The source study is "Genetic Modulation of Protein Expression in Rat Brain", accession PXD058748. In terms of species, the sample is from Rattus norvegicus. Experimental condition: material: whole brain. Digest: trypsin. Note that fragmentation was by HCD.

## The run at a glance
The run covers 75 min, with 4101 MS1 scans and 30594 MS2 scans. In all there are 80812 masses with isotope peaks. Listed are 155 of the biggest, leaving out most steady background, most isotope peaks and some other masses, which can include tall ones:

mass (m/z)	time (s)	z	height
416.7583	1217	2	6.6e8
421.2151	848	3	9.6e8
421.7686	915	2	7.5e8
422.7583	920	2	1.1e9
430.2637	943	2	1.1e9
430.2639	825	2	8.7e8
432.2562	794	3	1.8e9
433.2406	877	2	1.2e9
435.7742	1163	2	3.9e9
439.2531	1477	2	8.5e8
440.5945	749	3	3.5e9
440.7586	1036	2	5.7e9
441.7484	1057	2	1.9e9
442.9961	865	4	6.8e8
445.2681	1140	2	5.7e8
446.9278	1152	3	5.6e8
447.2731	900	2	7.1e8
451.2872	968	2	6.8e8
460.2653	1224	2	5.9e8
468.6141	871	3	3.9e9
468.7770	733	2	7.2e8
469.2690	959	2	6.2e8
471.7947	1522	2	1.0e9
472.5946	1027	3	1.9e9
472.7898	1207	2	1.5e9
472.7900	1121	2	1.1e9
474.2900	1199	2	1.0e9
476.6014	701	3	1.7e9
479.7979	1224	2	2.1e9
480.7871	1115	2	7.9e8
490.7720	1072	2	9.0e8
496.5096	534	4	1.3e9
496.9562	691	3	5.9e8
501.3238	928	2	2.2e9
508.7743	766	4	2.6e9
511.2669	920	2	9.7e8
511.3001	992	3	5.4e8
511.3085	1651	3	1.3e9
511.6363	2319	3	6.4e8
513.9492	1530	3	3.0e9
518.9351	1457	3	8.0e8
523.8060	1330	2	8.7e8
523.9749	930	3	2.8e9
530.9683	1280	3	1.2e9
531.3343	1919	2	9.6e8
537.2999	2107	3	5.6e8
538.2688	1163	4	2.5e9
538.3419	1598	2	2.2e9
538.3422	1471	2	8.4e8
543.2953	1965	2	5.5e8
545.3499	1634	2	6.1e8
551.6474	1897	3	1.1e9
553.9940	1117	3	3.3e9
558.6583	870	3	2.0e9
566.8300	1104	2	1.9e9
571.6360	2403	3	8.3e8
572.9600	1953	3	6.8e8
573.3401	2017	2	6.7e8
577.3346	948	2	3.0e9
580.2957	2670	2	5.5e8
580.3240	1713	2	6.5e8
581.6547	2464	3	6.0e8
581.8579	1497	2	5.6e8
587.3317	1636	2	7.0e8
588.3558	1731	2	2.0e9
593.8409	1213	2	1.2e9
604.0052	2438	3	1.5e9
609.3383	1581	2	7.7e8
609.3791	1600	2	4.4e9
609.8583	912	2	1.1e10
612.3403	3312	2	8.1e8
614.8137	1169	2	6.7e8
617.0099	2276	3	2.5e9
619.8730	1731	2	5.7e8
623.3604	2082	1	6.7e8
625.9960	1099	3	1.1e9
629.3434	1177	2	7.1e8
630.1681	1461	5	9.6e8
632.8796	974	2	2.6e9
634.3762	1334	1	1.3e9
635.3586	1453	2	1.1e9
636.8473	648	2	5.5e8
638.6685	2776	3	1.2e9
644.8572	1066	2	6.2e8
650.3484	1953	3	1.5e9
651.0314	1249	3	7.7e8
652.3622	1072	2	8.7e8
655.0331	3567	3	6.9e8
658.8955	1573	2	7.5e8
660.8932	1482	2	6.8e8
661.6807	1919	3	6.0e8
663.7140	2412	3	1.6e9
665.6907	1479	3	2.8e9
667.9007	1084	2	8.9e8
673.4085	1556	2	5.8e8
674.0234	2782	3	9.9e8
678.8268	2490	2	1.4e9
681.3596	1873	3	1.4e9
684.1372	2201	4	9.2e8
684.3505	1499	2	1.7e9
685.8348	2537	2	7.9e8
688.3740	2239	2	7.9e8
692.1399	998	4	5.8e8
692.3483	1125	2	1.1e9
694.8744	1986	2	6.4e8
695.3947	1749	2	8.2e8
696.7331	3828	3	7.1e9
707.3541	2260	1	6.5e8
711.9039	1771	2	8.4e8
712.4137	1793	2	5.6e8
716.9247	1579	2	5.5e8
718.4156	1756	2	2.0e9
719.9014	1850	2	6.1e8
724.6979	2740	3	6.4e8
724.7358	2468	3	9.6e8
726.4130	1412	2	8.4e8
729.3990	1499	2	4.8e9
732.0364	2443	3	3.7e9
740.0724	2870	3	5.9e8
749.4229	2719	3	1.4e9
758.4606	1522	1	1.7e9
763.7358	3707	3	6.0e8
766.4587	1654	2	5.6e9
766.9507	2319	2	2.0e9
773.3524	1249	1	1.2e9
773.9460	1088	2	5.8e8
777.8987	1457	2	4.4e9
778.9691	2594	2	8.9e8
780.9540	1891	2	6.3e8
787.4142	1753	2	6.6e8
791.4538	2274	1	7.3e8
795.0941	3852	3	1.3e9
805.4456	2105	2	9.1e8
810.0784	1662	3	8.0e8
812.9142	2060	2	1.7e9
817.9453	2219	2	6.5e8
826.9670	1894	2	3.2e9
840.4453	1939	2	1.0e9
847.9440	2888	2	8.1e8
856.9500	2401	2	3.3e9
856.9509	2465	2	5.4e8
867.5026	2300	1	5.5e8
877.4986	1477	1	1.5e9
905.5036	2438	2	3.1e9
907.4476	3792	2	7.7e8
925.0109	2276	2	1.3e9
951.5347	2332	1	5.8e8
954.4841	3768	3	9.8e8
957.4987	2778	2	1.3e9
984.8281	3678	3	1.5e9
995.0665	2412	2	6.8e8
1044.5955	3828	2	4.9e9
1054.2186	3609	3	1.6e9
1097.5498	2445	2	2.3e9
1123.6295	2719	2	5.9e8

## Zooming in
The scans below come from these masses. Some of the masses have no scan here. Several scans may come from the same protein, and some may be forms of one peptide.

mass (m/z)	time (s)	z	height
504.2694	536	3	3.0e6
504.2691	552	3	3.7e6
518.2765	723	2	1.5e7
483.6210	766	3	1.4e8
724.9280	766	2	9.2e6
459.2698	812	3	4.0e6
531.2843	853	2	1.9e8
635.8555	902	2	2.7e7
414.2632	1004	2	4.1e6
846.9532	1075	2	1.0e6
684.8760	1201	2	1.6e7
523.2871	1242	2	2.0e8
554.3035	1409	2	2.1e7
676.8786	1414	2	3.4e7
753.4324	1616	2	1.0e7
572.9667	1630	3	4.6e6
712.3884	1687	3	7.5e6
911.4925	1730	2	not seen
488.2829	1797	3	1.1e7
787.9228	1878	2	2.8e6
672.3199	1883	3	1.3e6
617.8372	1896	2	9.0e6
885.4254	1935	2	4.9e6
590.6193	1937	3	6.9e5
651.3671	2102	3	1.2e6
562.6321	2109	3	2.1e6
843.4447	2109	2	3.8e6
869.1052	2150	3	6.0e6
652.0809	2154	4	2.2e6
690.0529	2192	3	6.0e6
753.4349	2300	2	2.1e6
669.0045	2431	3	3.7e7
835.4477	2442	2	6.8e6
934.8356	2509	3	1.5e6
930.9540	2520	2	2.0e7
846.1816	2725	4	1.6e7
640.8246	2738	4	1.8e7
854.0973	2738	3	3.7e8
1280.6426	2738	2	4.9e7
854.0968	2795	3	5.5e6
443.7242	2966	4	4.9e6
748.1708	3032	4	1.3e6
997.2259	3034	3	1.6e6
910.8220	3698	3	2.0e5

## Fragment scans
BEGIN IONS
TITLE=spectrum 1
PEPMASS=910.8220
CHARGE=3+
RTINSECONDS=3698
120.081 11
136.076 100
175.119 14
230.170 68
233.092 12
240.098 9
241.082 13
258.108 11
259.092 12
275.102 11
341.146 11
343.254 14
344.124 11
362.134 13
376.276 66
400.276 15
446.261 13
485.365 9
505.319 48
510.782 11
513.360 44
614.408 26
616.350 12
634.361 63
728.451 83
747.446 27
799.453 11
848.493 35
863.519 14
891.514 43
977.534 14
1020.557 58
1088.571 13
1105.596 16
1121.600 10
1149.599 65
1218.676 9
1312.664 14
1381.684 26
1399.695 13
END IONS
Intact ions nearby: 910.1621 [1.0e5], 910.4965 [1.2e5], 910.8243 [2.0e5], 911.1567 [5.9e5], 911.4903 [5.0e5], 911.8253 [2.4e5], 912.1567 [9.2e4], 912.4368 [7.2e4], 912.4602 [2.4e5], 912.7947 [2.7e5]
Possible sequences: {"(+229.16)-IGITNYEEYSLIQETIEEK(+229.16)": "99%"}
Protein: Talin 2 (Tln2, D3ZA84)
Peak identities: 136.076 [immonium Y]; 230.170 [cleaved tag]; 240.098 [int(QE-H2O)]; 241.082 [int(EE-H2O)]; 258.108 [int(QE)]; 259.092 [int(EE)]; 343.254 [b1]; 376.276 [y1]; 400.276 [b2]; 485.365 [a3]; 505.319 [y2]; 513.360 [b3]; 614.408 [b4]; 616.350 [y3-H2O]; 634.361 [y3]; 728.451 [b5]; 747.446 [y4]; 848.493 [y5]; 863.519 [a6]; 891.514 [b6]; 977.534 [y6]; 1020.557 [b7]; 1088.571 [y7-NH3]; 1105.596 [y7]; 1121.600 [a8]; 1149.599 [b8]; 1218.676 [y8]; 1312.664 [b9]; 1381.684 [b10-H2O]; 1399.695 [b10]

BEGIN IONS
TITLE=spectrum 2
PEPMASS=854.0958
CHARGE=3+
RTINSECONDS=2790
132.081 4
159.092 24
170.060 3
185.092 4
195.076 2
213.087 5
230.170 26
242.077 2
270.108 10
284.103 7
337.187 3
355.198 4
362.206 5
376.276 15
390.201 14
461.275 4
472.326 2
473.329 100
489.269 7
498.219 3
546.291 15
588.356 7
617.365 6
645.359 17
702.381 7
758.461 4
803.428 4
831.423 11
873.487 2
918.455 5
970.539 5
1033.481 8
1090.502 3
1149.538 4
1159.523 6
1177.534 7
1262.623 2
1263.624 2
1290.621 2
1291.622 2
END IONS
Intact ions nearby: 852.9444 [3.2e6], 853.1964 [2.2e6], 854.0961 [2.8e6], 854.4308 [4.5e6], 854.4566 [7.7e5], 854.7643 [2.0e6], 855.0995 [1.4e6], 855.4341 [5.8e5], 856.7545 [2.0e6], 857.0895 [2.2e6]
Possible sequences: {"(+229.16)-C(+57.02)VGVGESDGSIWNPDGIDPK(+229.16)": "99%"}
Protein: Glutamate dehydrogenase 1, mitochondrial (Glud1, P10860)
Peak identities: 159.092 [immonium W]; 185.092 [int(PD-CO)]; 213.087 [int(PD)]; 230.170 [cleaved tag]; 270.108 [int(PDG)]; 362.206 [a1]; 376.276 [y1]; 390.201 [b1]; 461.275 [a2]; 473.329 [y2]; 489.269 [b2]; 498.219 [int(PDGID)]; 546.291 [b3]; 588.356 [y3]; 617.365 [a4]; 645.359 [b4]; 702.381 [b5]; 758.461 [y5]; 803.428 [a6]; 831.423 [b6]; 873.487 [y6]; 918.455 [b7]; 970.539 [y7]; 1033.481 [b8]; 1090.502 [b9]; 1149.538 [a10]; 1159.523 [b10-H2O]; 1177.534 [b10]; 1262.623 [a11]; 1263.624 [a11+i]; 1290.621 [b11]; 1291.622 [b11+i]

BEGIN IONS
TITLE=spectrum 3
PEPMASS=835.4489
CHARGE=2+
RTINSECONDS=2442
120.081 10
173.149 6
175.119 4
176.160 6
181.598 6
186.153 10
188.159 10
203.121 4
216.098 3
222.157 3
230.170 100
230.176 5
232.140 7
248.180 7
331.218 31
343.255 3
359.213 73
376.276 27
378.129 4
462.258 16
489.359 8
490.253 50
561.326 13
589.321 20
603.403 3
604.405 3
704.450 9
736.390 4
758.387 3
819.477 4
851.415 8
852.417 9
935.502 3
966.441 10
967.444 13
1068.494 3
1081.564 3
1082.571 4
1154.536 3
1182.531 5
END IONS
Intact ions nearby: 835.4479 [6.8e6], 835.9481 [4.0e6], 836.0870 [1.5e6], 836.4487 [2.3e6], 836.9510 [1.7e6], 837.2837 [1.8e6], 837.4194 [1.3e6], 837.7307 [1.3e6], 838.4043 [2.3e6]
Possible sequences: {"(+229.16)-EMVFDDTNLK(+229.16)": "99%"}
Protein: Tyrosine-protein phosphatase non-receptor type 1 (Ptpn1, P20417)
Peak identities: 120.081 [immonium F]; 216.098 [int(TN)]; 230.170 [cleaved tag]; 331.218 [a1]; 359.213 [b1]; 376.276 [y1]; 378.129 [int(FDD)]; 462.258 [a2]; 489.359 [y2]; 490.253 [b2]; 561.326 [a3]; 589.321 [b3]; 603.403 [y3]; 704.450 [y4]; 736.390 [b4]; 819.477 [y5]; 851.415 [b5]; 852.417 [b5+i]; 966.441 [b6]; 1081.564 [y7]

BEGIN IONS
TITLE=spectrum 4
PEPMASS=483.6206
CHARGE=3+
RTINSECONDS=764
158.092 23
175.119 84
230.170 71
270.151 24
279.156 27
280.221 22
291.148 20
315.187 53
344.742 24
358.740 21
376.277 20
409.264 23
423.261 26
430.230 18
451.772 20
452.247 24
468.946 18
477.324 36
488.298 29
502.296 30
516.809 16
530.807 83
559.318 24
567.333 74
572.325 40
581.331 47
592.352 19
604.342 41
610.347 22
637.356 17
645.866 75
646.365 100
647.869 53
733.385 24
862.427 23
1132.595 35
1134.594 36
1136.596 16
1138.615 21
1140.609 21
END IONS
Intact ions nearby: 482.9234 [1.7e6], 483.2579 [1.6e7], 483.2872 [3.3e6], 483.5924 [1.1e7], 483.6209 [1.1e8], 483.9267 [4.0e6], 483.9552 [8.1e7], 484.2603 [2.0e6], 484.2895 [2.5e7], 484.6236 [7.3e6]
Possible sequences: {"(+229.16)-K(+229.16)EEGTGTLR": "99%"}
Protein: Talin 2 (Tln2, D3ZA84)
Peak identities: 158.092 [y1-NH3]; 175.119 [y1]; 230.170 [cleaved tag]; 358.740 [b2^2]; 423.261 [b3^2]; 451.772 [b4^2]; 502.296 [b5^2]; 530.807 [b6^2]; 572.325 [b7-H2O^2]; 581.331 [b7^2]; 604.342 [y6]; 733.385 [y7]; 862.427 [y8]

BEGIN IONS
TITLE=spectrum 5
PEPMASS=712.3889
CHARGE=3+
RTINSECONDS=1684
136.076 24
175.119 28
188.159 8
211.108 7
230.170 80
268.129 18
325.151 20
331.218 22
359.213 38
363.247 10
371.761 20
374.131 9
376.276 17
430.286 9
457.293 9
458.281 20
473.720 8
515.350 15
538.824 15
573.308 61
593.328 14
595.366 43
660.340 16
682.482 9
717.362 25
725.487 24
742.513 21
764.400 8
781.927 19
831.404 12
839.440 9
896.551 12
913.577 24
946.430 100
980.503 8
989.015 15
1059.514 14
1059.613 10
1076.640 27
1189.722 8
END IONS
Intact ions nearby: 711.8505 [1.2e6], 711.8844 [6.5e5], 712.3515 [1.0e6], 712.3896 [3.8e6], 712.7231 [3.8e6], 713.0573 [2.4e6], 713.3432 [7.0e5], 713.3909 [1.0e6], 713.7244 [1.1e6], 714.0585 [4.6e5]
Possible sequences: {"(+229.16)-EVDSGNDIYGNPIK(+229.16)R": "99%"}
Protein: Metalloproteinase inhibitor 2 (Timp2, P30121)
Peak identities: 136.076 [immonium Y]; 175.119 [y1]; 230.170 [cleaved tag]; 331.218 [a1]; 359.213 [b1]; 363.247 [y4-NH3^2]; 371.761 [y4^2]; 374.131 [int(DSGN)]; 430.286 [a2]; 457.293 [y6^2]; 458.281 [b2]; 515.350 [y2-NH3]; 538.824 [y7^2]; 573.308 [b3]; 595.366 [y8^2]; 660.340 [b4]; 717.362 [b5]; 725.487 [y4-NH3]; 742.513 [y4]; 781.927 [y12^2]; 831.404 [b6]; 839.440 [y13^2]; 896.551 [y6-NH3]; 913.577 [y6]; 946.430 [b7]; 1059.514 [b8]; 1059.613 [y7-NH3]; 1076.640 [y7]; 1189.722 [y8]

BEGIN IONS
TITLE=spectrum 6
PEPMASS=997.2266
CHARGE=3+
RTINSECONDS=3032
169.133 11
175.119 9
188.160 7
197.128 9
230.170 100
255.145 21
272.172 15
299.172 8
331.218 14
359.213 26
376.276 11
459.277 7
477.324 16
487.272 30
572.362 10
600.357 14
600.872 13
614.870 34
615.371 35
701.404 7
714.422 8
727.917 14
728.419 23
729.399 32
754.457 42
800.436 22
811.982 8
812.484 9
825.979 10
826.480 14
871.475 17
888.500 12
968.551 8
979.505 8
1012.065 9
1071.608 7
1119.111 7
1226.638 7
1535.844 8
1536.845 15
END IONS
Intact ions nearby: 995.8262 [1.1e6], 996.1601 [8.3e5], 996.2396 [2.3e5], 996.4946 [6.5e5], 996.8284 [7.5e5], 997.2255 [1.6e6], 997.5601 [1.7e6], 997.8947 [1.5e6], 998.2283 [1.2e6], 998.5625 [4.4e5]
Possible sequences: {"(+229.16)-EQLEAAK(+229.16)PEPVIEEVDLANLAPR": "99%"}
Protein: Coiled-coil domain containing 12 (Ccdc12, A0ABK0LVA5)
Peak identities: 169.133 [int(PV-CO)]; 175.119 [y1]; 197.128 [int(PV)]; 230.170 [cleaved tag]; 255.145 [y2-NH3]; 272.172 [y2]; 299.172 [int(LAN)]; 331.218 [a1]; 359.213 [b1]; 459.277 [a2]; 487.272 [b2]; 572.362 [a3]; 600.357 [b3]; 614.870 [b7^2]; 615.371 [b7^2+i]; 701.404 [a4]; 727.917 [b9^2]; 728.419 [b9^2+i]; 729.399 [b4]; 754.457 [y7]; 800.436 [b5]; 825.979 [b11^2]; 826.480 [b11^2+i]; 871.475 [b6]; 968.551 [y9]; 1226.638 [y11]; 1535.844 [y14]; 1536.845 [y14+i]

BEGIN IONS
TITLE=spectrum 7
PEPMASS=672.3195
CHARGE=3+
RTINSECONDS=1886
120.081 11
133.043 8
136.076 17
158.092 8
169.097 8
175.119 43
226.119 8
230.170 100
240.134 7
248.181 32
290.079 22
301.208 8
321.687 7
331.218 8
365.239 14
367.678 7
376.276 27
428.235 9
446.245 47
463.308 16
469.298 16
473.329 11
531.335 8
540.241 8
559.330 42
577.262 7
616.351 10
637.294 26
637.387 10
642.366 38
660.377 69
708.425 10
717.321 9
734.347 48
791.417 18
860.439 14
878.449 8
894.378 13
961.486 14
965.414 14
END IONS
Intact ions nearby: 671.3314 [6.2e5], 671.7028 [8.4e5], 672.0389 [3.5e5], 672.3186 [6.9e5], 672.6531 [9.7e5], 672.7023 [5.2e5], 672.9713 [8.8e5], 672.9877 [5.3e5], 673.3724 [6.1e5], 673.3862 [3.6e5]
Possible sequences: {"(+229.16)-TDLTMSTAAC(+57.02)PPSYDR": "99%"}
Protein: Sodium channel protein type 1 subunit alpha (Scn1a, P04774)
Peak identities: 133.043 [immonium C(cam)]; 136.076 [immonium Y]; 158.092 [y1-NH3]; 175.119 [y1]; 230.170 [cleaved tag]; 331.218 [b1]; 367.678 [y6^2]; 428.235 [b2-H2O]; 446.245 [b2]; 531.335 [a3]; 540.241 [y4]; 559.330 [b3]; 637.294 [y5]; 642.366 [b4-H2O]; 660.377 [b4]; 717.321 [y6-NH3]; 734.347 [y6]; 791.417 [b5]; 860.439 [b6-H2O]; 878.449 [b6]; 894.378 [y7]; 961.486 [b7-H2O]; 965.414 [y8]

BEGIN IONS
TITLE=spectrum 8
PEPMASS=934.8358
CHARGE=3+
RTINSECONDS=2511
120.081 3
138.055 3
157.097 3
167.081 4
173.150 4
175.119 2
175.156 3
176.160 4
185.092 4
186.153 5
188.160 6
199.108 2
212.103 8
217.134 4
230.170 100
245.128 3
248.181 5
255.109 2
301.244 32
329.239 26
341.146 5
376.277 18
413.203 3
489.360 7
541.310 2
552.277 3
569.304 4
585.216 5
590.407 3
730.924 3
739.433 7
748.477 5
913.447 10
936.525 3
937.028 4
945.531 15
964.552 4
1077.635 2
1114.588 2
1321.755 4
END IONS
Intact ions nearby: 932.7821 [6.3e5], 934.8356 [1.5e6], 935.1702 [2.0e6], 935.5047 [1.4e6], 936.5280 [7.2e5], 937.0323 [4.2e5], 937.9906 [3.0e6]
Possible sequences: {"(+229.16)-VPNEEDPSLDRPFISEGTTLK(+229.16)": "99%"}
Protein: TGF-beta receptor type-1 (Tgfbr1, P80204)
Peak identities: 120.081 [immonium F]; 157.097 [int(PS-CO)]; 167.081 [int(PS-H2O)]; 185.092 [int(PS)]; 212.103 [int(PN)]; 217.134 [int(PF-CO)]; 230.170 [cleaved tag]; 245.128 [int(PF)]; 301.244 [a1]; 329.239 [b1]; 341.146 [int(PNE)]; 376.277 [y1]; 413.203 [int(DPSL)]; 489.360 [y2]; 569.304 [int(PSLDR)]; 585.216 [int(PNEED)]; 590.407 [y3]; 730.924 [y11-NH3^2]; 739.433 [y11^2]; 748.477 [y5]; 913.447 [b6]; 936.525 [y15-H2O^2]; 937.028 [y15-H2O^2+i]; 945.531 [y15^2]; 964.552 [y7]; 1077.635 [y8]; 1321.755 [y10]

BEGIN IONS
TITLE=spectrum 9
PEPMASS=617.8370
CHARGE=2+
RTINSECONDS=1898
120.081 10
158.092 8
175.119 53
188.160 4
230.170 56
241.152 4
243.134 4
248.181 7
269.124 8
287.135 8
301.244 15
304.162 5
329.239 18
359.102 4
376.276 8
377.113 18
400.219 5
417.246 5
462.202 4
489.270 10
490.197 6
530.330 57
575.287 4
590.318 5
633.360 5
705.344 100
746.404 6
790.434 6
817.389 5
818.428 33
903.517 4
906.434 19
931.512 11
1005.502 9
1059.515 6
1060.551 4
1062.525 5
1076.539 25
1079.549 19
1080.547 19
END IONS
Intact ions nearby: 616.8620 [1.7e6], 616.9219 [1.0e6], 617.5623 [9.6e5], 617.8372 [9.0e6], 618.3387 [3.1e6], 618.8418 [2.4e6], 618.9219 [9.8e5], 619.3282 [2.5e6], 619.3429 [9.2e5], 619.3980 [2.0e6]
Possible sequences: {"(+229.16)-VC(+57.02)TDLLER": "99%"}
Protein: Zinc finger and BTB domain-containing protein 7A (Zbtb7a, Q9QZ48)
Peak identities: 158.092 [y1-NH3]; 175.119 [y1]; 230.170 [cleaved tag]; 243.134 [int(LE)]; 287.135 [y2-NH3]; 301.244 [a1]; 304.162 [y2]; 329.239 [b1]; 359.102 [int(C(+57.02)TD-H2O)]; 377.113 [int(C(+57.02)TD)]; 400.219 [y3-NH3]; 417.246 [y3]; 489.270 [b2]; 490.197 [int(C(+57.02)TDL)]; 530.330 [y4]; 590.318 [b3]; 705.344 [b4]; 746.404 [y6]; 790.434 [a5]; 818.428 [b5]; 903.517 [a6]; 906.434 [y7]; 931.512 [b6]; 1060.551 [b7]

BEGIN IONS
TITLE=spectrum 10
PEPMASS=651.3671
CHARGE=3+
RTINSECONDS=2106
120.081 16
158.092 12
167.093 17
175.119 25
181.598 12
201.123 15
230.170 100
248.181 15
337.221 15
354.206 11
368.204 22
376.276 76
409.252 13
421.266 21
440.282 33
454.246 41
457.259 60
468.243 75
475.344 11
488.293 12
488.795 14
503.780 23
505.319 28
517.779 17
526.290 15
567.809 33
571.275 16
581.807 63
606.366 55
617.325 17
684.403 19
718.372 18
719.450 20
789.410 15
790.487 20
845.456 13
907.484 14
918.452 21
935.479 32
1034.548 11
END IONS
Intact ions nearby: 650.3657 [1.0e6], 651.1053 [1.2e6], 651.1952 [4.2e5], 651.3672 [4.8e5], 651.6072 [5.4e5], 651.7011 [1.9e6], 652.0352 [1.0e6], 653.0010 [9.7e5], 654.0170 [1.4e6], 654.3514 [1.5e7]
Possible sequences: {"(+229.16)-GRYEAEVQALTEK(+229.16)": "99%"}
Protein: Bicaudal D homolog 2 (Drosophila) (Bicd2, Q496Z1)
Peak identities: 230.170 [cleaved tag]; 368.204 [b4^2]; 376.276 [y1]; 468.243 [b6^2]; 488.293 [y2-NH3]; 505.319 [y2]; 517.779 [b7^2]; 581.807 [b8^2]; 617.325 [b9^2]; 718.372 [b4-NH3]; 719.450 [y4]; 789.410 [b5-NH3]; 790.487 [y5]; 907.484 [a6]; 918.452 [b6-NH3]; 935.479 [b6]; 1034.548 [b7]

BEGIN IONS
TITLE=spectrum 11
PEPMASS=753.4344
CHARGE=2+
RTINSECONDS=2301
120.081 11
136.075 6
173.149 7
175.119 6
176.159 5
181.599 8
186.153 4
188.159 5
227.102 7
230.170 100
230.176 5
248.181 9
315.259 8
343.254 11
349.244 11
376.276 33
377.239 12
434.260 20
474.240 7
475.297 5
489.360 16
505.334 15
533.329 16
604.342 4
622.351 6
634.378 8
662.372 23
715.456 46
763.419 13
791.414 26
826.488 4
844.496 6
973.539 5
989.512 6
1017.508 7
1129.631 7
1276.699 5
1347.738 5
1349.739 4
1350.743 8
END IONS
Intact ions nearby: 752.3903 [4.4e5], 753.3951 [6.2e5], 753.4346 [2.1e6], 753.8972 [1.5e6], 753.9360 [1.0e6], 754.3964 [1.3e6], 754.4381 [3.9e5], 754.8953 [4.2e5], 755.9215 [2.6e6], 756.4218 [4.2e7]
Possible sequences: {"(+229.16)-FGVEEPELK(+229.16)": "99%"}
Protein: Protocadherin gamma a2 (Pcdhga2, A0A9K3Y704)
Peak identities: 120.081 [immonium F]; 227.102 [int(EP)]; 230.170 [cleaved tag]; 349.244 [a1]; 376.276 [y1]; 377.239 [b1]; 434.260 [b2]; 489.360 [y2]; 505.334 [a3]; 533.329 [b3]; 634.378 [a4]; 662.372 [b4]; 715.456 [y4]; 763.419 [a5]; 791.414 [b5]; 826.488 [y5-H2O]; 844.496 [y5]; 973.539 [y6]; 989.512 [a7]; 1017.508 [b7]; 1129.631 [y8]

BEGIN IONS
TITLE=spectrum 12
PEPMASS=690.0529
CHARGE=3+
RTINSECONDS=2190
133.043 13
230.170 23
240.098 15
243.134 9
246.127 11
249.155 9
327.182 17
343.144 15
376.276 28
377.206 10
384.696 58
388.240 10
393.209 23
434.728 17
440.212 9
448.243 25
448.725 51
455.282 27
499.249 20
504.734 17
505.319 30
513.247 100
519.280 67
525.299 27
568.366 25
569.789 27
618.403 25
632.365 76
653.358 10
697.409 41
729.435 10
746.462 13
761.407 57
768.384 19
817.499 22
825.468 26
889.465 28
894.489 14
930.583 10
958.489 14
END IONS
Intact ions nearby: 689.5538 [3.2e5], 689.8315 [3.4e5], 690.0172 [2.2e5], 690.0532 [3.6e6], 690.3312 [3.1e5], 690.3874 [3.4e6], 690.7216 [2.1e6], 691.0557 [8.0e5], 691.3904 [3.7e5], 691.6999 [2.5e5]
Possible sequences: {"(+229.16)-ASHQDQELLAQLEK(+229.16)": "99%"}
Protein: Bicaudal D homolog 2 (Drosophila) (Bicd2, Q496Z1)
Peak identities: 230.170 [cleaved tag]; 243.134 [int(EL)]; 327.182 [b4^2]; 376.276 [y1]; 384.696 [b5^2]; 388.240 [b2]; 440.212 [b6-NH3^2]; 448.725 [b6^2]; 504.734 [b7-NH3^2]; 505.319 [y2]; 513.247 [b7^2]; 525.299 [b3]; 569.789 [b8^2]; 618.403 [y3]; 653.358 [b4]; 729.435 [y4-NH3]; 746.462 [y4]; 768.384 [b5]; 817.499 [y5]; 930.583 [y6]

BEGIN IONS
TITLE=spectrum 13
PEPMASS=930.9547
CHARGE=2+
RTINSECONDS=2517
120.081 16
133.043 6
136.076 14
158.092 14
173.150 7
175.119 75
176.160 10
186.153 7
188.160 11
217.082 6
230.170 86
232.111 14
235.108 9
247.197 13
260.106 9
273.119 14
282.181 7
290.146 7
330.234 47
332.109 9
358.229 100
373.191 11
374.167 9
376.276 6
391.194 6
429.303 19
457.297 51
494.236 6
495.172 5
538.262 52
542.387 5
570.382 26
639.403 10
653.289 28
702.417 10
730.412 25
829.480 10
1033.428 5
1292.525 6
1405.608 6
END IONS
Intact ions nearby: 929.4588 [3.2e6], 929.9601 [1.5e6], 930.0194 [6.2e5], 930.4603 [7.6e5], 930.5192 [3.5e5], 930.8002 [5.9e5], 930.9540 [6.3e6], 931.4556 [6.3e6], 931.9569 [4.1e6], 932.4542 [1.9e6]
Possible sequences: {"(+229.16)-QVIC(+57.02)VYTDDFTDR": "99%"}
Protein: UPF0696 protein C11orf68 homolog (Bles03, Q566Q8)
Peak identities: 120.081 [immonium F]; 133.043 [immonium C(cam)]; 136.076 [immonium Y]; 158.092 [y1-NH3]; 175.119 [y1]; 217.082 [int(TD)]; 230.170 [cleaved tag]; 232.111 [int(C(+57.02)V-CO)]; 260.106 [int(C(+57.02)V)]; 273.119 [y2-NH3]; 290.146 [y2]; 330.234 [a1]; 332.109 [int(TDD)]; 358.229 [b1]; 373.191 [int(VIC(+57.02))]; 374.167 [y3-NH3]; 391.194 [y3]; 429.303 [a2]; 457.297 [b2]; 495.172 [int(YTDD)]; 538.262 [y4]; 542.387 [a3]; 570.382 [b3]; 653.289 [y5]; 702.417 [a4]; 730.412 [b4]; 829.480 [b5]

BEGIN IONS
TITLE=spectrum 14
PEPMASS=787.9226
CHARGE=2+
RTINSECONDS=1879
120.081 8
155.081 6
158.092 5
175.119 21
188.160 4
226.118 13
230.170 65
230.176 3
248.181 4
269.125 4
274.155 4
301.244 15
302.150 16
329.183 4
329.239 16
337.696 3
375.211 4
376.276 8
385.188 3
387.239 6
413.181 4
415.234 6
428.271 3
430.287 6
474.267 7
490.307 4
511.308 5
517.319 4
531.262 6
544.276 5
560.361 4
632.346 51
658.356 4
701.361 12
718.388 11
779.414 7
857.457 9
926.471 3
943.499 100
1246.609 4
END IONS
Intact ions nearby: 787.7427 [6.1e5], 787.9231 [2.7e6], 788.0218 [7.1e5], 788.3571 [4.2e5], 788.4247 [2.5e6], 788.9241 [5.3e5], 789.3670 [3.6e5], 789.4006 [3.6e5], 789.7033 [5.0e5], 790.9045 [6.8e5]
Possible sequences: {"(+229.16)-VTSDPQPGFLER": "99%"}
Protein: Transmembrane protein 43 (Tmem43, Q5XIP9)
Peak identities: 120.081 [immonium F]; 155.081 [int(PG)]; 158.092 [y1-NH3]; 175.119 [y1]; 226.118 [int(PQ)]; 230.170 [cleaved tag]; 301.244 [a1]; 302.150 [int(PGF)]; 329.239 [b1]; 415.234 [int(PGFL)]; 430.287 [b2]; 517.319 [b3]; 544.276 [int(PGFLE)]; 632.346 [b4]; 701.361 [y6-NH3]; 718.388 [y6]; 779.414 [precursor-NH3^2]; 857.457 [b6]; 926.471 [y8-NH3]; 943.499 [y8]; 1246.609 [y11]

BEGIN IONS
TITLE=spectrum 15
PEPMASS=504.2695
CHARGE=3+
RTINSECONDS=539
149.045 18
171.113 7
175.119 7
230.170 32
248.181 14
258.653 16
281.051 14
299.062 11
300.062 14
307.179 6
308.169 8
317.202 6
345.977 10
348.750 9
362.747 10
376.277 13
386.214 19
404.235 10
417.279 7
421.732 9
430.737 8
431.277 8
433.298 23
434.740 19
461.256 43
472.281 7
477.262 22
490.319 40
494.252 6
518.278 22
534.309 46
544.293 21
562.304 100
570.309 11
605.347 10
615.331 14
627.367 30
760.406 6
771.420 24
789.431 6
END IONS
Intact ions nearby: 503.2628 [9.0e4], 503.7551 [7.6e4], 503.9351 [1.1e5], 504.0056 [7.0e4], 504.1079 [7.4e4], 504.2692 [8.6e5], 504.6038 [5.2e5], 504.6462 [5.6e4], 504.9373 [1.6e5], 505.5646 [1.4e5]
Possible sequences: {"(+229.16)-SSGTPTM(+15.99)NGGK(+229.16)": "99%"}
Protein: Fibroblast growth factor 12 (Fgf12, P61150)
Peak identities: 230.170 [cleaved tag]; 317.202 [b1]; 376.277 [y1]; 404.235 [b2]; 433.298 [y2]; 461.256 [b3]; 490.319 [y3]; 534.309 [a4]; 544.293 [b4-H2O]; 562.304 [b4]; 760.406 [b6]

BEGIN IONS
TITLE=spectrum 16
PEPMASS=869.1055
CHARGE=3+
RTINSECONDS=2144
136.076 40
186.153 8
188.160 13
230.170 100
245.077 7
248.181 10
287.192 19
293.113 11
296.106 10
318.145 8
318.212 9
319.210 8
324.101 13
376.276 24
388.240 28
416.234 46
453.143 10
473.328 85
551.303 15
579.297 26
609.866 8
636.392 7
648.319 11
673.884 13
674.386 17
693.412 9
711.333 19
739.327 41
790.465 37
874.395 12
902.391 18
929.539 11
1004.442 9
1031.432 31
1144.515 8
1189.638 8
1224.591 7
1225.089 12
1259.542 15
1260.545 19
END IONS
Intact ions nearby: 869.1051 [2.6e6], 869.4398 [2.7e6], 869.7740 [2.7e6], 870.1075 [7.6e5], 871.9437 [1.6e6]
Possible sequences: {"(+229.16)-GEYC(+57.02)YELDETAVRPGYPK(+229.16)": "99%"}
Protein: Aa1018 (Vtn, Q7TQ11)
Peak identities: 136.076 [immonium Y]; 230.170 [cleaved tag]; 245.077 [int(DE)]; 287.192 [b1]; 293.113 [int(EY)]; 296.106 [int(YC(+57.02)-CO)]; 318.145 [int(PGY)]; 324.101 [int(YC(+57.02))]; 376.276 [y1]; 388.240 [a2]; 416.234 [b2]; 453.143 [int(EYC(+57.02))]; 473.328 [y2]; 551.303 [a3]; 579.297 [b3]; 636.392 [y3]; 673.884 [y10^2]; 674.386 [y10^2+i]; 693.412 [y4]; 711.333 [a4]; 739.327 [b4]; 790.465 [y5]; 874.395 [a5]; 902.391 [b5]; 929.539 [y6-NH3]; 1031.432 [b6]; 1144.515 [b7]; 1259.542 [b8]; 1260.545 [b8+i]

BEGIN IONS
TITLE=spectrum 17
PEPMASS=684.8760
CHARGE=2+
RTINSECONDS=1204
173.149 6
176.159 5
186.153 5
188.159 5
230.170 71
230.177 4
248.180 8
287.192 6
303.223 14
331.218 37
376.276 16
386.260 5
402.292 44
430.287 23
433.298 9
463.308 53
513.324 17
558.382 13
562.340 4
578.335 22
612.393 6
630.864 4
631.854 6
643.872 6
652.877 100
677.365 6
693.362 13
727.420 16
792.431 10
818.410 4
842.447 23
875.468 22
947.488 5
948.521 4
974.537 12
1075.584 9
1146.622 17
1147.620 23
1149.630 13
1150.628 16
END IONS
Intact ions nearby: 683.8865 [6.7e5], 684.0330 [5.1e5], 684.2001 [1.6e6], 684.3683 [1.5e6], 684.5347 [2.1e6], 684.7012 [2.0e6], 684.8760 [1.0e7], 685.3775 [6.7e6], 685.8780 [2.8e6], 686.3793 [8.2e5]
Possible sequences: {"(+229.16)-TVM(+15.99)VDDSK(+229.16)": "99%"}
Protein: Talin 2 (Tln2, D3ZA84)
Peak identities: 230.170 [cleaved tag]; 303.223 [a1]; 331.218 [b1]; 376.276 [y1]; 402.292 [a2]; 430.287 [b2]; 463.308 [y2]; 513.324 [b3-CH4SO]; 578.335 [y3]; 612.393 [b4-CH4SO]; 652.877 [precursor-CH4SO^2]; 693.362 [y4]; 727.420 [b5-CH4SO]; 792.431 [y5]; 842.447 [b6-CH4SO]; 875.468 [y6-CH4SO]; 974.537 [y7-CH4SO]

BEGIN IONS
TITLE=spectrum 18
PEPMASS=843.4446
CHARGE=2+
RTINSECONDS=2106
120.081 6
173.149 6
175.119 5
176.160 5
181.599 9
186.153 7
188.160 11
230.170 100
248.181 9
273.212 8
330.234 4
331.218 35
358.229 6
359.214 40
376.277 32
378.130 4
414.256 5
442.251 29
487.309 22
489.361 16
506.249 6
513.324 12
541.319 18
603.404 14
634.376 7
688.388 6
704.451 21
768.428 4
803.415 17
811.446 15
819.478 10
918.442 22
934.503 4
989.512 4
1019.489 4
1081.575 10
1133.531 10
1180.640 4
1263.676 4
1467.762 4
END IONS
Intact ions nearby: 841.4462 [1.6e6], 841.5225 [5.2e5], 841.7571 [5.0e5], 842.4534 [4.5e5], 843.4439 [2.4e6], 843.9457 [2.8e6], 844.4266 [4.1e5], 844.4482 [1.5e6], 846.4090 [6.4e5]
Against scan 3, the neutral mass is about 15.99 Da heavier. Recurring here: scan 3's b1, y1, y2, y3, y4, y5 and y7. Moved by the same mass: that scan's b2 to 506.249.
Possible sequences: {"(+229.16)-EM(+15.99)VFDDTNLK(+229.16)": "99%"}
Protein: Tyrosine-protein phosphatase non-receptor type 1 (Ptpn1, P20417)
Peak identities: 120.081 [immonium F]; 230.170 [cleaved tag]; 331.218 [a1]; 359.214 [b1]; 376.277 [y1]; 378.130 [int(FDD)]; 442.251 [b2-CH4SO]; 489.361 [y2]; 506.249 [b2]; 541.319 [b3-CH4SO]; 603.404 [y3]; 688.388 [b4-CH4SO]; 704.451 [y4]; 803.415 [b5-CH4SO]; 811.446 [precursor-CH4SO^2]; 819.478 [y5]; 918.442 [b6-CH4SO]; 934.503 [y6]; 1019.489 [b7-CH4SO]; 1081.575 [y7]; 1133.531 [b8-CH4SO]; 1180.640 [y8]; 1263.676 [y9-CH4SO]

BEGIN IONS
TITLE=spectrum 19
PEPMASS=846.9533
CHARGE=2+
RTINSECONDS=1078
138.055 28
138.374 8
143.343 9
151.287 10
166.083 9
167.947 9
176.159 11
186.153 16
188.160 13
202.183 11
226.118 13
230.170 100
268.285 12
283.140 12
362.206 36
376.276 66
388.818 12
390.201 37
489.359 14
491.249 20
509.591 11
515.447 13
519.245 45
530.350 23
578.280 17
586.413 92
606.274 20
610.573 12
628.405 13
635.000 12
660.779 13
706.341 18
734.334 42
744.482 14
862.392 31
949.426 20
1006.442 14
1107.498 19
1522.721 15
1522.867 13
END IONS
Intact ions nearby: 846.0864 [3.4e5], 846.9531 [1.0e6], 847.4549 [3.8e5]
Possible sequences: {"(+229.16)-C(+57.02)ESQQSGTPLK(+229.16)": "99%"}
Protein: Proline-rich coiled-coil 2B (Prrc2b, D3ZZ51)
Peak identities: 230.170 [cleaved tag]; 362.206 [a1]; 376.276 [y1]; 390.201 [b1]; 489.359 [y2]; 491.249 [a2]; 519.245 [b2]; 578.280 [a3]; 586.413 [y3]; 606.274 [b3]; 706.341 [a4]; 734.334 [b4]; 744.482 [y5]; 862.392 [b5]; 949.426 [b6]; 1006.442 [b7]; 1107.498 [b8]

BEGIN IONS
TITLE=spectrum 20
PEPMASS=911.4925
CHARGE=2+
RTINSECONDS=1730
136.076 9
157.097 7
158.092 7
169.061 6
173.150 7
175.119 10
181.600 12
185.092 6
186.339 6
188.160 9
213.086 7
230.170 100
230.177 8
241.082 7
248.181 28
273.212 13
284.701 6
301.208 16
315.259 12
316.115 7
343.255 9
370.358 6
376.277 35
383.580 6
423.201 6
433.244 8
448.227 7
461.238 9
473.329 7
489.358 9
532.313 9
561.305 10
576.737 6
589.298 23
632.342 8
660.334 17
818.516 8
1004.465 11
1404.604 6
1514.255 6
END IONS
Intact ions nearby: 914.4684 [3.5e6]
Possible sequences: {"(+229.16)-AC(+57.02)QAATGDSELLK(+229.16)": "99%"}
Protein: Talin 2 (Tln2, D3ZA84)
Peak identities: 230.170 [cleaved tag]; 273.212 [a1]; 301.208 [b1]; 376.277 [y1]; 433.244 [a2]; 461.238 [b2]; 489.358 [y2]; 561.305 [a3]; 589.298 [b3]; 632.342 [a4]; 660.334 [b4]; 818.516 [y5]; 1004.465 [b8]

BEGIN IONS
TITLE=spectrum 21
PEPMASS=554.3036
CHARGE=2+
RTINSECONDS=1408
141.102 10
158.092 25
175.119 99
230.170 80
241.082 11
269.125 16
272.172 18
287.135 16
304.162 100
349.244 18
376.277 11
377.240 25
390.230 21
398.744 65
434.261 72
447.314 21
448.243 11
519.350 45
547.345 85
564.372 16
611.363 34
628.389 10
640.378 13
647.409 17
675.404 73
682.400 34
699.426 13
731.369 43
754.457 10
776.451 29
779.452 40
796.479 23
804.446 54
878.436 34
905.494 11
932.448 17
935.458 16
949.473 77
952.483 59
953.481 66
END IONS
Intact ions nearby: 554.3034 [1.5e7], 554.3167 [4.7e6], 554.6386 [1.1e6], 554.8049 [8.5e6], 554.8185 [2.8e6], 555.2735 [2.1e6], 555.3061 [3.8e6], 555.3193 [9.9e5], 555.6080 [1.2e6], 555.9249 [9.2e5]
Possible sequences: {"(+229.16)-FGIQEER": "99%"}
Protein: WASH complex subunit 4 (Washc4, A0ABK0LHS6)
Peak identities: 158.092 [y1-NH3]; 175.119 [y1]; 230.170 [cleaved tag]; 287.135 [y2-NH3]; 304.162 [y2]; 349.244 [a1]; 377.240 [b1]; 434.261 [b2]; 519.350 [a3]; 547.345 [b3]; 647.409 [a4]; 675.404 [b4]; 731.369 [y6]; 776.451 [a5]; 804.446 [b5]

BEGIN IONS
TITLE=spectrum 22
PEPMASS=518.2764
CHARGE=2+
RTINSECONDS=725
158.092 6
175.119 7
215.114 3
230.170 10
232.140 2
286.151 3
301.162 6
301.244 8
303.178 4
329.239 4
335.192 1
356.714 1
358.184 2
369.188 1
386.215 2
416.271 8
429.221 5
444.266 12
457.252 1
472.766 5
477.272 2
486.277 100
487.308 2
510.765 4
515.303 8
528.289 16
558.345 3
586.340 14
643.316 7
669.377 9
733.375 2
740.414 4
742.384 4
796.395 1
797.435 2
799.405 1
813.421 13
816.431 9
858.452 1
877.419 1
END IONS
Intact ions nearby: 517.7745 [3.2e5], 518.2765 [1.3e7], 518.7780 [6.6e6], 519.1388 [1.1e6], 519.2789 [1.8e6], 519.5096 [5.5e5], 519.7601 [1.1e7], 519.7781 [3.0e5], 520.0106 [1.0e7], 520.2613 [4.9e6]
Possible sequences: {"(+229.16)-VDAAM(+15.99)AGR": "99%"}
Protein: Aa1018 (Vtn, Q7TQ11)
Peak identities: 158.092 [y1-NH3]; 175.119 [y1]; 215.114 [y2-NH3]; 230.170 [cleaved tag]; 232.140 [y2]; 286.151 [y3-NH3]; 301.244 [a1]; 303.178 [y3]; 329.239 [b1]; 386.215 [y4-CH4SO]; 416.271 [a2]; 444.266 [b2]; 457.252 [y5-CH4SO]; 486.277 [precursor-CH4SO^2]; 487.308 [a3]; 515.303 [b3]; 528.289 [y6-CH4SO]; 558.345 [a4]; 586.340 [b4]; 643.316 [y7-CH4SO]; 669.377 [b5-CH4SO]; 733.375 [b5]; 740.414 [b6-CH4SO]; 797.435 [b7-CH4SO]

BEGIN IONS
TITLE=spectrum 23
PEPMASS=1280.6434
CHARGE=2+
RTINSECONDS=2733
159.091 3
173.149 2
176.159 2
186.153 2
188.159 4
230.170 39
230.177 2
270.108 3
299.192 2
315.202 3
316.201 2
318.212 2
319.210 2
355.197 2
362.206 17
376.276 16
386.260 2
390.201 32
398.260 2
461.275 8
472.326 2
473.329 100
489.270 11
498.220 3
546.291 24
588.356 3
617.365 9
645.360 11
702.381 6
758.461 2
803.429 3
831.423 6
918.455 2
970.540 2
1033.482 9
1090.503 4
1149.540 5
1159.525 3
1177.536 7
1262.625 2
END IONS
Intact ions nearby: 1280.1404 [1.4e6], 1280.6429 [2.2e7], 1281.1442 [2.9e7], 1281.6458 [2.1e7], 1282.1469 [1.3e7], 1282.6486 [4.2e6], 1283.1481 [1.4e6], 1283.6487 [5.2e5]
The same neutral mass as scan 2, in a different charge state. Recurring here: scan 2's b8, b9, b10, y1, y2, y3, y5 and y7.
Possible sequences: {"(+229.16)-C(+57.02)VGVGESDGSIWNPDGIDPK(+229.16)": "99%"}
Protein: Glutamate dehydrogenase 1, mitochondrial (Glud1, P10860)
Peak identities: 159.091 [immonium W]; 230.170 [cleaved tag]; 270.108 [int(PDG)]; 362.206 [a1]; 376.276 [y1]; 390.201 [b1]; 461.275 [a2]; 473.329 [y2]; 489.270 [b2]; 498.220 [int(PDGID)]; 546.291 [b3]; 588.356 [y3]; 617.365 [a4]; 645.360 [b4]; 702.381 [b5]; 758.461 [y5]; 803.429 [a6]; 831.423 [b6]; 918.455 [b7]; 970.540 [y7]; 1033.482 [b8]; 1090.503 [b9]; 1149.540 [a10]; 1159.525 [b10-H2O]; 1177.536 [b10]

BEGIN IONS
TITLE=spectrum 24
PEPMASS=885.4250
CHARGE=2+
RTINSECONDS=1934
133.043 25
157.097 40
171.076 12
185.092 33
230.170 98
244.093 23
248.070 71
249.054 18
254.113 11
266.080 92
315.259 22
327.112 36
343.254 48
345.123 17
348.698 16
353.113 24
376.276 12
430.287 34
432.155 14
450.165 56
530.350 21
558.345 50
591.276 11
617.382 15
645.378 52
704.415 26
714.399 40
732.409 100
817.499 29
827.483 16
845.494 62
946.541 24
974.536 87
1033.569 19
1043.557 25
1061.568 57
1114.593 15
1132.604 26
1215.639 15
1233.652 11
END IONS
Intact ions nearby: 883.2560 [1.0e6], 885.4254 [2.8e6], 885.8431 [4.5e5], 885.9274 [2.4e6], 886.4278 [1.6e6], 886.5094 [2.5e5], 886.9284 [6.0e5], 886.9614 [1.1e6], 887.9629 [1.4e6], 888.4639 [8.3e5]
Possible sequences: {"(+229.16)-LSQSSLESATSPSC(+57.02)S": "99%"}
Protein: Regulating synaptic membrane exocytosis protein 3 (Rims3, Q9JIR3)
Peak identities: 133.043 [immonium C(cam)]; 157.097 [int(SP-CO)]; 185.092 [int(SP)]; 230.170 [cleaved tag]; 248.070 [y2-H2O]; 266.080 [y2]; 315.259 [a1]; 327.112 [int(PSC(+57.02)-H2O)]; 343.254 [b1]; 345.123 [int(PSC(+57.02))]; 353.113 [y3]; 430.287 [b2]; 432.155 [y4-H2O]; 450.165 [y4]; 530.350 [a3]; 558.345 [b3]; 617.382 [a4]; 645.378 [b4]; 704.415 [a5]; 714.399 [b5-H2O]; 732.409 [b5]; 817.499 [a6]; 827.483 [b6-H2O]; 845.494 [b6]; 946.541 [a7]; 974.536 [b7]; 1033.569 [a8]; 1043.557 [b8-H2O]; 1061.568 [b8]; 1114.593 [b9-H2O]; 1132.604 [b9]; 1215.639 [b10-H2O]; 1233.652 [b10]

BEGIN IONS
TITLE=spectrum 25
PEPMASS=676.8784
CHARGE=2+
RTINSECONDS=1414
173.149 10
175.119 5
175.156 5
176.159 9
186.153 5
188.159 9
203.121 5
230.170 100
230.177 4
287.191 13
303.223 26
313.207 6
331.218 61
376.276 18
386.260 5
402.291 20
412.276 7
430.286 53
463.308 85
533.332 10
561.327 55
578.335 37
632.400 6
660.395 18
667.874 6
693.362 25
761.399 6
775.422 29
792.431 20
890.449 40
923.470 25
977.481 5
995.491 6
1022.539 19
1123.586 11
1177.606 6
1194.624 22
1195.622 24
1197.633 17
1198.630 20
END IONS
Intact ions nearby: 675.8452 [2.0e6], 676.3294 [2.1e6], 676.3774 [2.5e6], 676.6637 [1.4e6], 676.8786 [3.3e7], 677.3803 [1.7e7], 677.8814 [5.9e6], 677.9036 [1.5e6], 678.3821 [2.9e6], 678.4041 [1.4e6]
Relative to scan 17, this peptide measures about 16.00 Da lighter. Shared peaks include scan 17's b1, b2, y1, y2, y3, y4 and y5.
Possible sequences: {"(+229.16)-TVMVDDSK(+229.16)": "99%"}
Protein: Talin 2 (Tln2, D3ZA84)
Peak identities: 230.170 [cleaved tag]; 303.223 [a1]; 331.218 [b1]; 376.276 [y1]; 402.291 [a2]; 412.276 [b2-H2O]; 430.286 [b2]; 463.308 [y2]; 533.332 [a3]; 561.327 [b3]; 578.335 [y3]; 632.400 [a4]; 660.395 [b4]; 667.874 [precursor-H2O^2]; 693.362 [y4]; 775.422 [b5]; 792.431 [y5]; 890.449 [b6]; 923.470 [y6]; 977.481 [b7]; 1022.539 [y7]

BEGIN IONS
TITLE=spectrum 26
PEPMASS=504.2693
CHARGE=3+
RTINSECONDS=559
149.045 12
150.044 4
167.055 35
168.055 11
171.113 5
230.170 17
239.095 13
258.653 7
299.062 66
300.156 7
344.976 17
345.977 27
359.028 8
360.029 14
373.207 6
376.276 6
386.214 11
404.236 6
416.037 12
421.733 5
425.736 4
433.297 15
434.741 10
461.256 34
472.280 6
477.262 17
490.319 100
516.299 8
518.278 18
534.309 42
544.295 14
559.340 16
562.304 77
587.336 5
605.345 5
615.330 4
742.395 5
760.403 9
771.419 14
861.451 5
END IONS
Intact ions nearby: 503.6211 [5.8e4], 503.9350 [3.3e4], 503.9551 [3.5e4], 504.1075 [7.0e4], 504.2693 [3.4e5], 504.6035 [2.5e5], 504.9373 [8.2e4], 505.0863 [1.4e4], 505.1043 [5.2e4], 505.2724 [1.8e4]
Same precursor as scan 15 and at about the same time. The peaks in common include that scan's b2, b3, b4, b6, y1, y2 and y3.
Possible sequences: {"(+229.16)-SSGTPTM(+15.99)NGGK(+229.16)": "99%"}
Protein: Fibroblast growth factor 12 (Fgf12, P61150)
Peak identities: 230.170 [cleaved tag]; 300.156 [int(TPT)]; 376.276 [y1]; 404.236 [b2]; 433.297 [y2]; 461.256 [b3]; 490.319 [y3]; 534.309 [a4]; 544.295 [b4-H2O]; 562.304 [b4]; 587.336 [y4-NH3]; 742.395 [b6-H2O]; 760.403 [b6]

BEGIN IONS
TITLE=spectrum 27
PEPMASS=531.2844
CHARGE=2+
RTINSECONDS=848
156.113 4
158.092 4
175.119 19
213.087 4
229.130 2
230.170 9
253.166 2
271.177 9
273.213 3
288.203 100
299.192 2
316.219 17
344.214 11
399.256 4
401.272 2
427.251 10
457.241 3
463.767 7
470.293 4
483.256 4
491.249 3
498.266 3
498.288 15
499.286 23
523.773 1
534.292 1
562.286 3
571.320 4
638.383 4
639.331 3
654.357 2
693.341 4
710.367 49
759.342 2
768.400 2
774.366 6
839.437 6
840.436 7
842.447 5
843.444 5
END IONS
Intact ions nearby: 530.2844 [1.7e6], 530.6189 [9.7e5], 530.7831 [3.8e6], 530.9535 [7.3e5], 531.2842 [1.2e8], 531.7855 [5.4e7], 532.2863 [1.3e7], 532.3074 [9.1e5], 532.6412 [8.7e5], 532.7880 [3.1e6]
Possible sequences: {"(+229.16)-NM(+15.99)APDLR": "98%"}
Protein: Alpha-adducin (Add1, Q63028)
Peak identities: 158.092 [y1-NH3]; 175.119 [y1]; 213.087 [int(PD)]; 230.170 [cleaved tag]; 271.177 [y2-NH3]; 288.203 [y2]; 316.219 [a1]; 344.214 [b1]; 427.251 [b2-CH4SO]; 483.256 [y4-NH3]; 491.249 [b2]; 498.288 [b3-CH4SO]; 499.286 [precursor-CH4SO^2]; 534.292 [a3]; 562.286 [b3]; 571.320 [y5]; 654.357 [y6-CH4SO]; 710.367 [b5-CH4SO]; 774.366 [b5]

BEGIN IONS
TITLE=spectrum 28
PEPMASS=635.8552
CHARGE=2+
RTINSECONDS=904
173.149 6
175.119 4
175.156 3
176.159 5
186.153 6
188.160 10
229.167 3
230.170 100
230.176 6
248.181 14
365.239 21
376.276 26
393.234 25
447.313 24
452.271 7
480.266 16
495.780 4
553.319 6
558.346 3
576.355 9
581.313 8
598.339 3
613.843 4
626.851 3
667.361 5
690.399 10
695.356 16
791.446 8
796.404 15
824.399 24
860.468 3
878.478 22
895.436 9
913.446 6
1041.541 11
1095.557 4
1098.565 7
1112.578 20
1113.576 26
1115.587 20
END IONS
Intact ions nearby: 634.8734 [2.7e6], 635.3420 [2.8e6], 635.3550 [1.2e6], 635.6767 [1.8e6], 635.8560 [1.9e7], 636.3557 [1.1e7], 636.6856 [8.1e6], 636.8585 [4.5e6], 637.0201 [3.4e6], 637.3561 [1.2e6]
Possible sequences: {"(+229.16)-YSTNEAK(+229.16)": "99%"}
Protein: H(+)/Cl(-) exchange transporter 3 (Clcn3, P51792)
Peak identities: 230.170 [cleaved tag]; 365.239 [a1]; 376.276 [y1]; 393.234 [b1]; 447.313 [y2]; 452.271 [a2]; 480.266 [b2]; 553.319 [a3]; 558.346 [y3-H2O]; 576.355 [y3]; 581.313 [b3]; 626.851 [precursor-H2O^2]; 667.361 [a4]; 690.399 [y4]; 695.356 [b4]; 791.446 [y5]; 796.404 [a5]; 824.399 [b5]; 860.468 [y6-H2O]; 878.478 [y6]; 895.436 [b6]

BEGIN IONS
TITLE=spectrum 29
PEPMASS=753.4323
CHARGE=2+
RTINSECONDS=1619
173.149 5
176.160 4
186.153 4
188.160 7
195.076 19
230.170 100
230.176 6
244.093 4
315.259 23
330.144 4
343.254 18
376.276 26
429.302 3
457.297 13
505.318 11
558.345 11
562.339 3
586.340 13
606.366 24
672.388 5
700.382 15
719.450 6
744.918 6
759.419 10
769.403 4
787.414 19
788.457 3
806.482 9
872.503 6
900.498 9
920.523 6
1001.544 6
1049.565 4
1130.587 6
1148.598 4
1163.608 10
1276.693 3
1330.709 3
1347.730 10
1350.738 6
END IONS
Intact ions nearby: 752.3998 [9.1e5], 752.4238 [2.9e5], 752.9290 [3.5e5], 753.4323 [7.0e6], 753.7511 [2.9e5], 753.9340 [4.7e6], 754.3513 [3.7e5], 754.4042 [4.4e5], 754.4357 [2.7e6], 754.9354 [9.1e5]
Possible sequences: {"(+229.16)-INENSITEK(+229.16)": "99%"}
Protein: Sodium channel protein type 1 subunit alpha (Scn1a, P04774)
Peak identities: 230.170 [cleaved tag]; 244.093 [int(NE)]; 315.259 [a1]; 343.254 [b1]; 376.276 [y1]; 429.302 [a2]; 457.297 [b2]; 505.318 [y2]; 558.345 [a3]; 586.340 [b3]; 606.366 [y3]; 672.388 [a4]; 700.382 [b4]; 719.450 [y4]; 744.918 [precursor-NH3^2]; 759.419 [a5]; 769.403 [b5-H2O]; 787.414 [b5]; 806.482 [y5]; 872.503 [a6]; 900.498 [b6]; 920.523 [y6]; 1001.544 [b7]; 1049.565 [y7]; 1130.587 [b8]; 1163.608 [y8]

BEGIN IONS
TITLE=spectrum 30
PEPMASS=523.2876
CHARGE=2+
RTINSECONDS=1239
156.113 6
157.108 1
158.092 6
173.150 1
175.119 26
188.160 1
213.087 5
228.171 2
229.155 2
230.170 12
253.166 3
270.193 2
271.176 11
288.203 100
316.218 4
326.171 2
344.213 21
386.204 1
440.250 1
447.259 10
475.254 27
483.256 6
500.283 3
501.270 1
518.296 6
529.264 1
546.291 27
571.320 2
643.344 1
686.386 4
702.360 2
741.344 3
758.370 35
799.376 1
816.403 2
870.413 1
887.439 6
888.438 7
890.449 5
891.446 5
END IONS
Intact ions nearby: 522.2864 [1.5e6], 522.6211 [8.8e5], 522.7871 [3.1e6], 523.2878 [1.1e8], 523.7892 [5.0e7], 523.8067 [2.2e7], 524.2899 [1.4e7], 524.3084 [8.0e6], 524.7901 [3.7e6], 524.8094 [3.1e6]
Against scan 27, this peptide measures about 15.99 Da lighter. The peaks in common include scan 27's b1, y1, y2 and y5. Moved by the same mass: scan 27's b2 to 475.254, b3 to 546.291, b5 to 758.370.
Possible sequences: {"(+229.16)-NMAPDLR": "99%"}
Protein: Alpha-adducin (Add1, Q63028)
Peak identities: 157.108 [y1-H2O]; 158.092 [y1-NH3]; 175.119 [y1]; 213.087 [int(PD)]; 230.170 [cleaved tag]; 270.193 [y2-H2O]; 271.176 [y2-NH3]; 288.203 [y2]; 316.218 [a1]; 326.171 [int(PDL)]; 344.213 [b1]; 386.204 [y3-NH3]; 447.259 [a2]; 475.254 [b2]; 483.256 [y4-NH3]; 500.283 [y4]; 518.296 [a3]; 529.264 [b3-NH3]; 546.291 [b3]; 571.320 [y5]; 643.344 [b4]; 702.360 [y6]; 741.344 [b5-NH3]; 758.370 [b5]

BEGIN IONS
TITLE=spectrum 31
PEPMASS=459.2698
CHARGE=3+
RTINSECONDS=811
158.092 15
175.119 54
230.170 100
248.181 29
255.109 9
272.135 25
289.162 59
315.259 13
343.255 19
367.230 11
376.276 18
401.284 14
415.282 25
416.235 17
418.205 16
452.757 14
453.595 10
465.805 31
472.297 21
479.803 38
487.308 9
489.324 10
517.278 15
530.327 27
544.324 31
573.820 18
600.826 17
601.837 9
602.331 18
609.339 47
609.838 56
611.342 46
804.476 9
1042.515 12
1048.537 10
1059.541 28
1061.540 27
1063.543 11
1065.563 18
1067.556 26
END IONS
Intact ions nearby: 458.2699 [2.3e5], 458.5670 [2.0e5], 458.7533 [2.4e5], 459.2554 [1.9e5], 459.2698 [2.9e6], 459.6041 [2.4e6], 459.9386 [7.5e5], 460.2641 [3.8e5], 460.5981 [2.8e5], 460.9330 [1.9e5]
Possible sequences: {"(+229.16)-LEK(+229.16)EENR": "99%"}
Protein: cAMP-dependent protein kinase type I-beta regulatory subunit (Prkar1b, P81377)
Peak identities: 158.092 [y1-NH3]; 175.119 [y1]; 230.170 [cleaved tag]; 272.135 [y2-NH3]; 289.162 [y2]; 315.259 [a1]; 343.255 [b1]; 415.282 [b3^2]; 418.205 [y3]; 452.757 [y5^2]; 453.595 [precursor-NH3^3]; 472.297 [b2]; 479.803 [b4^2]; 517.278 [y6^2]; 544.324 [b5^2]

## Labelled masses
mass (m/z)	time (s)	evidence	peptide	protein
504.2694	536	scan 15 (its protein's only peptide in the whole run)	(+229.16)-SSGTPTM(+15.99)NGGK(+229.16)	Fgf12 (rests on one peptide)
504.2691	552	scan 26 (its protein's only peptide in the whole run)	(+229.16)-SSGTPTM(+15.99)NGGK(+229.16)	Fgf12 (rests on one peptide)
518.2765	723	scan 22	(+229.16)-VDAAM(+15.99)AGR	Vtn
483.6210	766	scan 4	(+229.16)-K(+229.16)EEGTGTLR	Tln2
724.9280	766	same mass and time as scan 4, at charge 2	(+229.16)-K(+229.16)EEGTGTLR	Tln2
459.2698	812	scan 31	(+229.16)-LEK(+229.16)EENR	Prkar1b
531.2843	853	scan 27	(+229.16)-NM(+15.99)APDLR	Add1
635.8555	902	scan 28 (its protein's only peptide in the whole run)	(+229.16)-YSTNEAK(+229.16)	Clcn3 (rests on one peptide)
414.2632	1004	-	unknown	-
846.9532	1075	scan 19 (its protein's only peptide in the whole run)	(+229.16)-C(+57.02)ESQQSGTPLK(+229.16)	Prrc2b (rests on one peptide)
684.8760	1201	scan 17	(+229.16)-TVM(+15.99)VDDSK(+229.16)	Tln2
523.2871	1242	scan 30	(+229.16)-NMAPDLR	Add1
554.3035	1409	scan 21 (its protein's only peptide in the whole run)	(+229.16)-FGIQEER	Washc4 (rests on one peptide)
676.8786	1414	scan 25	(+229.16)-TVMVDDSK(+229.16)	Tln2
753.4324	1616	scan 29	(+229.16)-INENSITEK(+229.16)	Scn1a
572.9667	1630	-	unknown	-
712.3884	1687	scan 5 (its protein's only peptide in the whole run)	(+229.16)-EVDSGNDIYGNPIK(+229.16)R	Timp2 (rests on one peptide)
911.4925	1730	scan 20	(+229.16)-AC(+57.02)QAATGDSELLK(+229.16)	Tln2
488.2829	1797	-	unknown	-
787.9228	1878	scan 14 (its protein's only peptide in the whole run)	(+229.16)-VTSDPQPGFLER	Tmem43 (rests on one peptide)
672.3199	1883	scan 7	(+229.16)-TDLTMSTAAC(+57.02)PPSYDR	Scn1a
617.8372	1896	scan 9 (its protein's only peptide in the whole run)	(+229.16)-VC(+57.02)TDLLER	Zbtb7a (rests on one peptide)
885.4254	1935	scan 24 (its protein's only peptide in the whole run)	(+229.16)-LSQSSLESATSPSC(+57.02)S	Rims3 (rests on one peptide)
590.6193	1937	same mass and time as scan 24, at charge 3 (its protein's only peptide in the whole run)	(+229.16)-LSQSSLESATSPSC(+57.02)S	Rims3 (rests on one peptide)
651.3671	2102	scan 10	(+229.16)-GRYEAEVQALTEK(+229.16)	Bicd2
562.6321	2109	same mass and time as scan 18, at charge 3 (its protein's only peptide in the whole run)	(+229.16)-EM(+15.99)VFDDTNLK(+229.16)	Ptpn1 (rests on one peptide)
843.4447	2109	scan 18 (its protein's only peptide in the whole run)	(+229.16)-EM(+15.99)VFDDTNLK(+229.16)	Ptpn1 (rests on one peptide)
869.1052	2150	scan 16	(+229.16)-GEYC(+57.02)YELDETAVRPGYPK(+229.16)	Vtn
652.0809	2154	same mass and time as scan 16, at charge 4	(+229.16)-GEYC(+57.02)YELDETAVRPGYPK(+229.16)	Vtn
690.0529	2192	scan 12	(+229.16)-ASHQDQELLAQLEK(+229.16)	Bicd2
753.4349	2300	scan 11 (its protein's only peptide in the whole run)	(+229.16)-FGVEEPELK(+229.16)	Pcdhga2 (rests on one peptide)
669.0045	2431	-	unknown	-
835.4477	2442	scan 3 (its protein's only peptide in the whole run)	(+229.16)-EMVFDDTNLK(+229.16)	Ptpn1 (rests on one peptide)
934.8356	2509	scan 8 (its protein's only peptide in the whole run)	(+229.16)-VPNEEDPSLDRPFISEGTTLK(+229.16)	Tgfbr1 (rests on one peptide)
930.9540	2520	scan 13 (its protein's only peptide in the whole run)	(+229.16)-QVIC(+57.02)VYTDDFTDR	Bles03 (rests on one peptide)
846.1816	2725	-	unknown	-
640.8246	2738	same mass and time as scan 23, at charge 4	(+229.16)-C(+57.02)VGVGESDGSIWNPDGIDPK(+229.16)	Glud1
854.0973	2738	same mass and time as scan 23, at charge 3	(+229.16)-C(+57.02)VGVGESDGSIWNPDGIDPK(+229.16)	Glud1
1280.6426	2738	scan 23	(+229.16)-C(+57.02)VGVGESDGSIWNPDGIDPK(+229.16)	Glud1
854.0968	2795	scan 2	(+229.16)-C(+57.02)VGVGESDGSIWNPDGIDPK(+229.16)	Glud1
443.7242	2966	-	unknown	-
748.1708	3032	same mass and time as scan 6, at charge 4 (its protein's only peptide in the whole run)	(+229.16)-EQLEAAK(+229.16)PEPVIEEVDLANLAPR	Ccdc12 (rests on one peptide)
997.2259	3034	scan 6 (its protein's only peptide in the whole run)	(+229.16)-EQLEAAK(+229.16)PEPVIEEVDLANLAPR	Ccdc12 (rests on one peptide)
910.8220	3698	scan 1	(+229.16)-IGITNYEEYSLIQETIEEK(+229.16)	Tln2

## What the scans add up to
- Scans 1, 4, 17, 20 and 25: 4 peptides of Talin 2 (Tln2, D3ZA84). These scans cover residues 103-110, 123-150 and 758-770 of its 2559 residues.
- Scans 7 and 29: 2 peptides of Sodium channel protein type 1 subunit alpha (Scn1a, P04774). These scans cover residues 1964-1988 of its 2009 residues.
- Scans 10 and 12: 2 peptides of Bicaudal D homolog 2 (Drosophila) (Bicd2, Q496Z1). These scans cover residues 474-486 and 493-506 of its 851 residues.
- Scans 16 and 22: 2 peptides of Aa1018 (Vtn, Q7TQ11). These scans cover residues 184-201 and 356-363 of its 490 residues.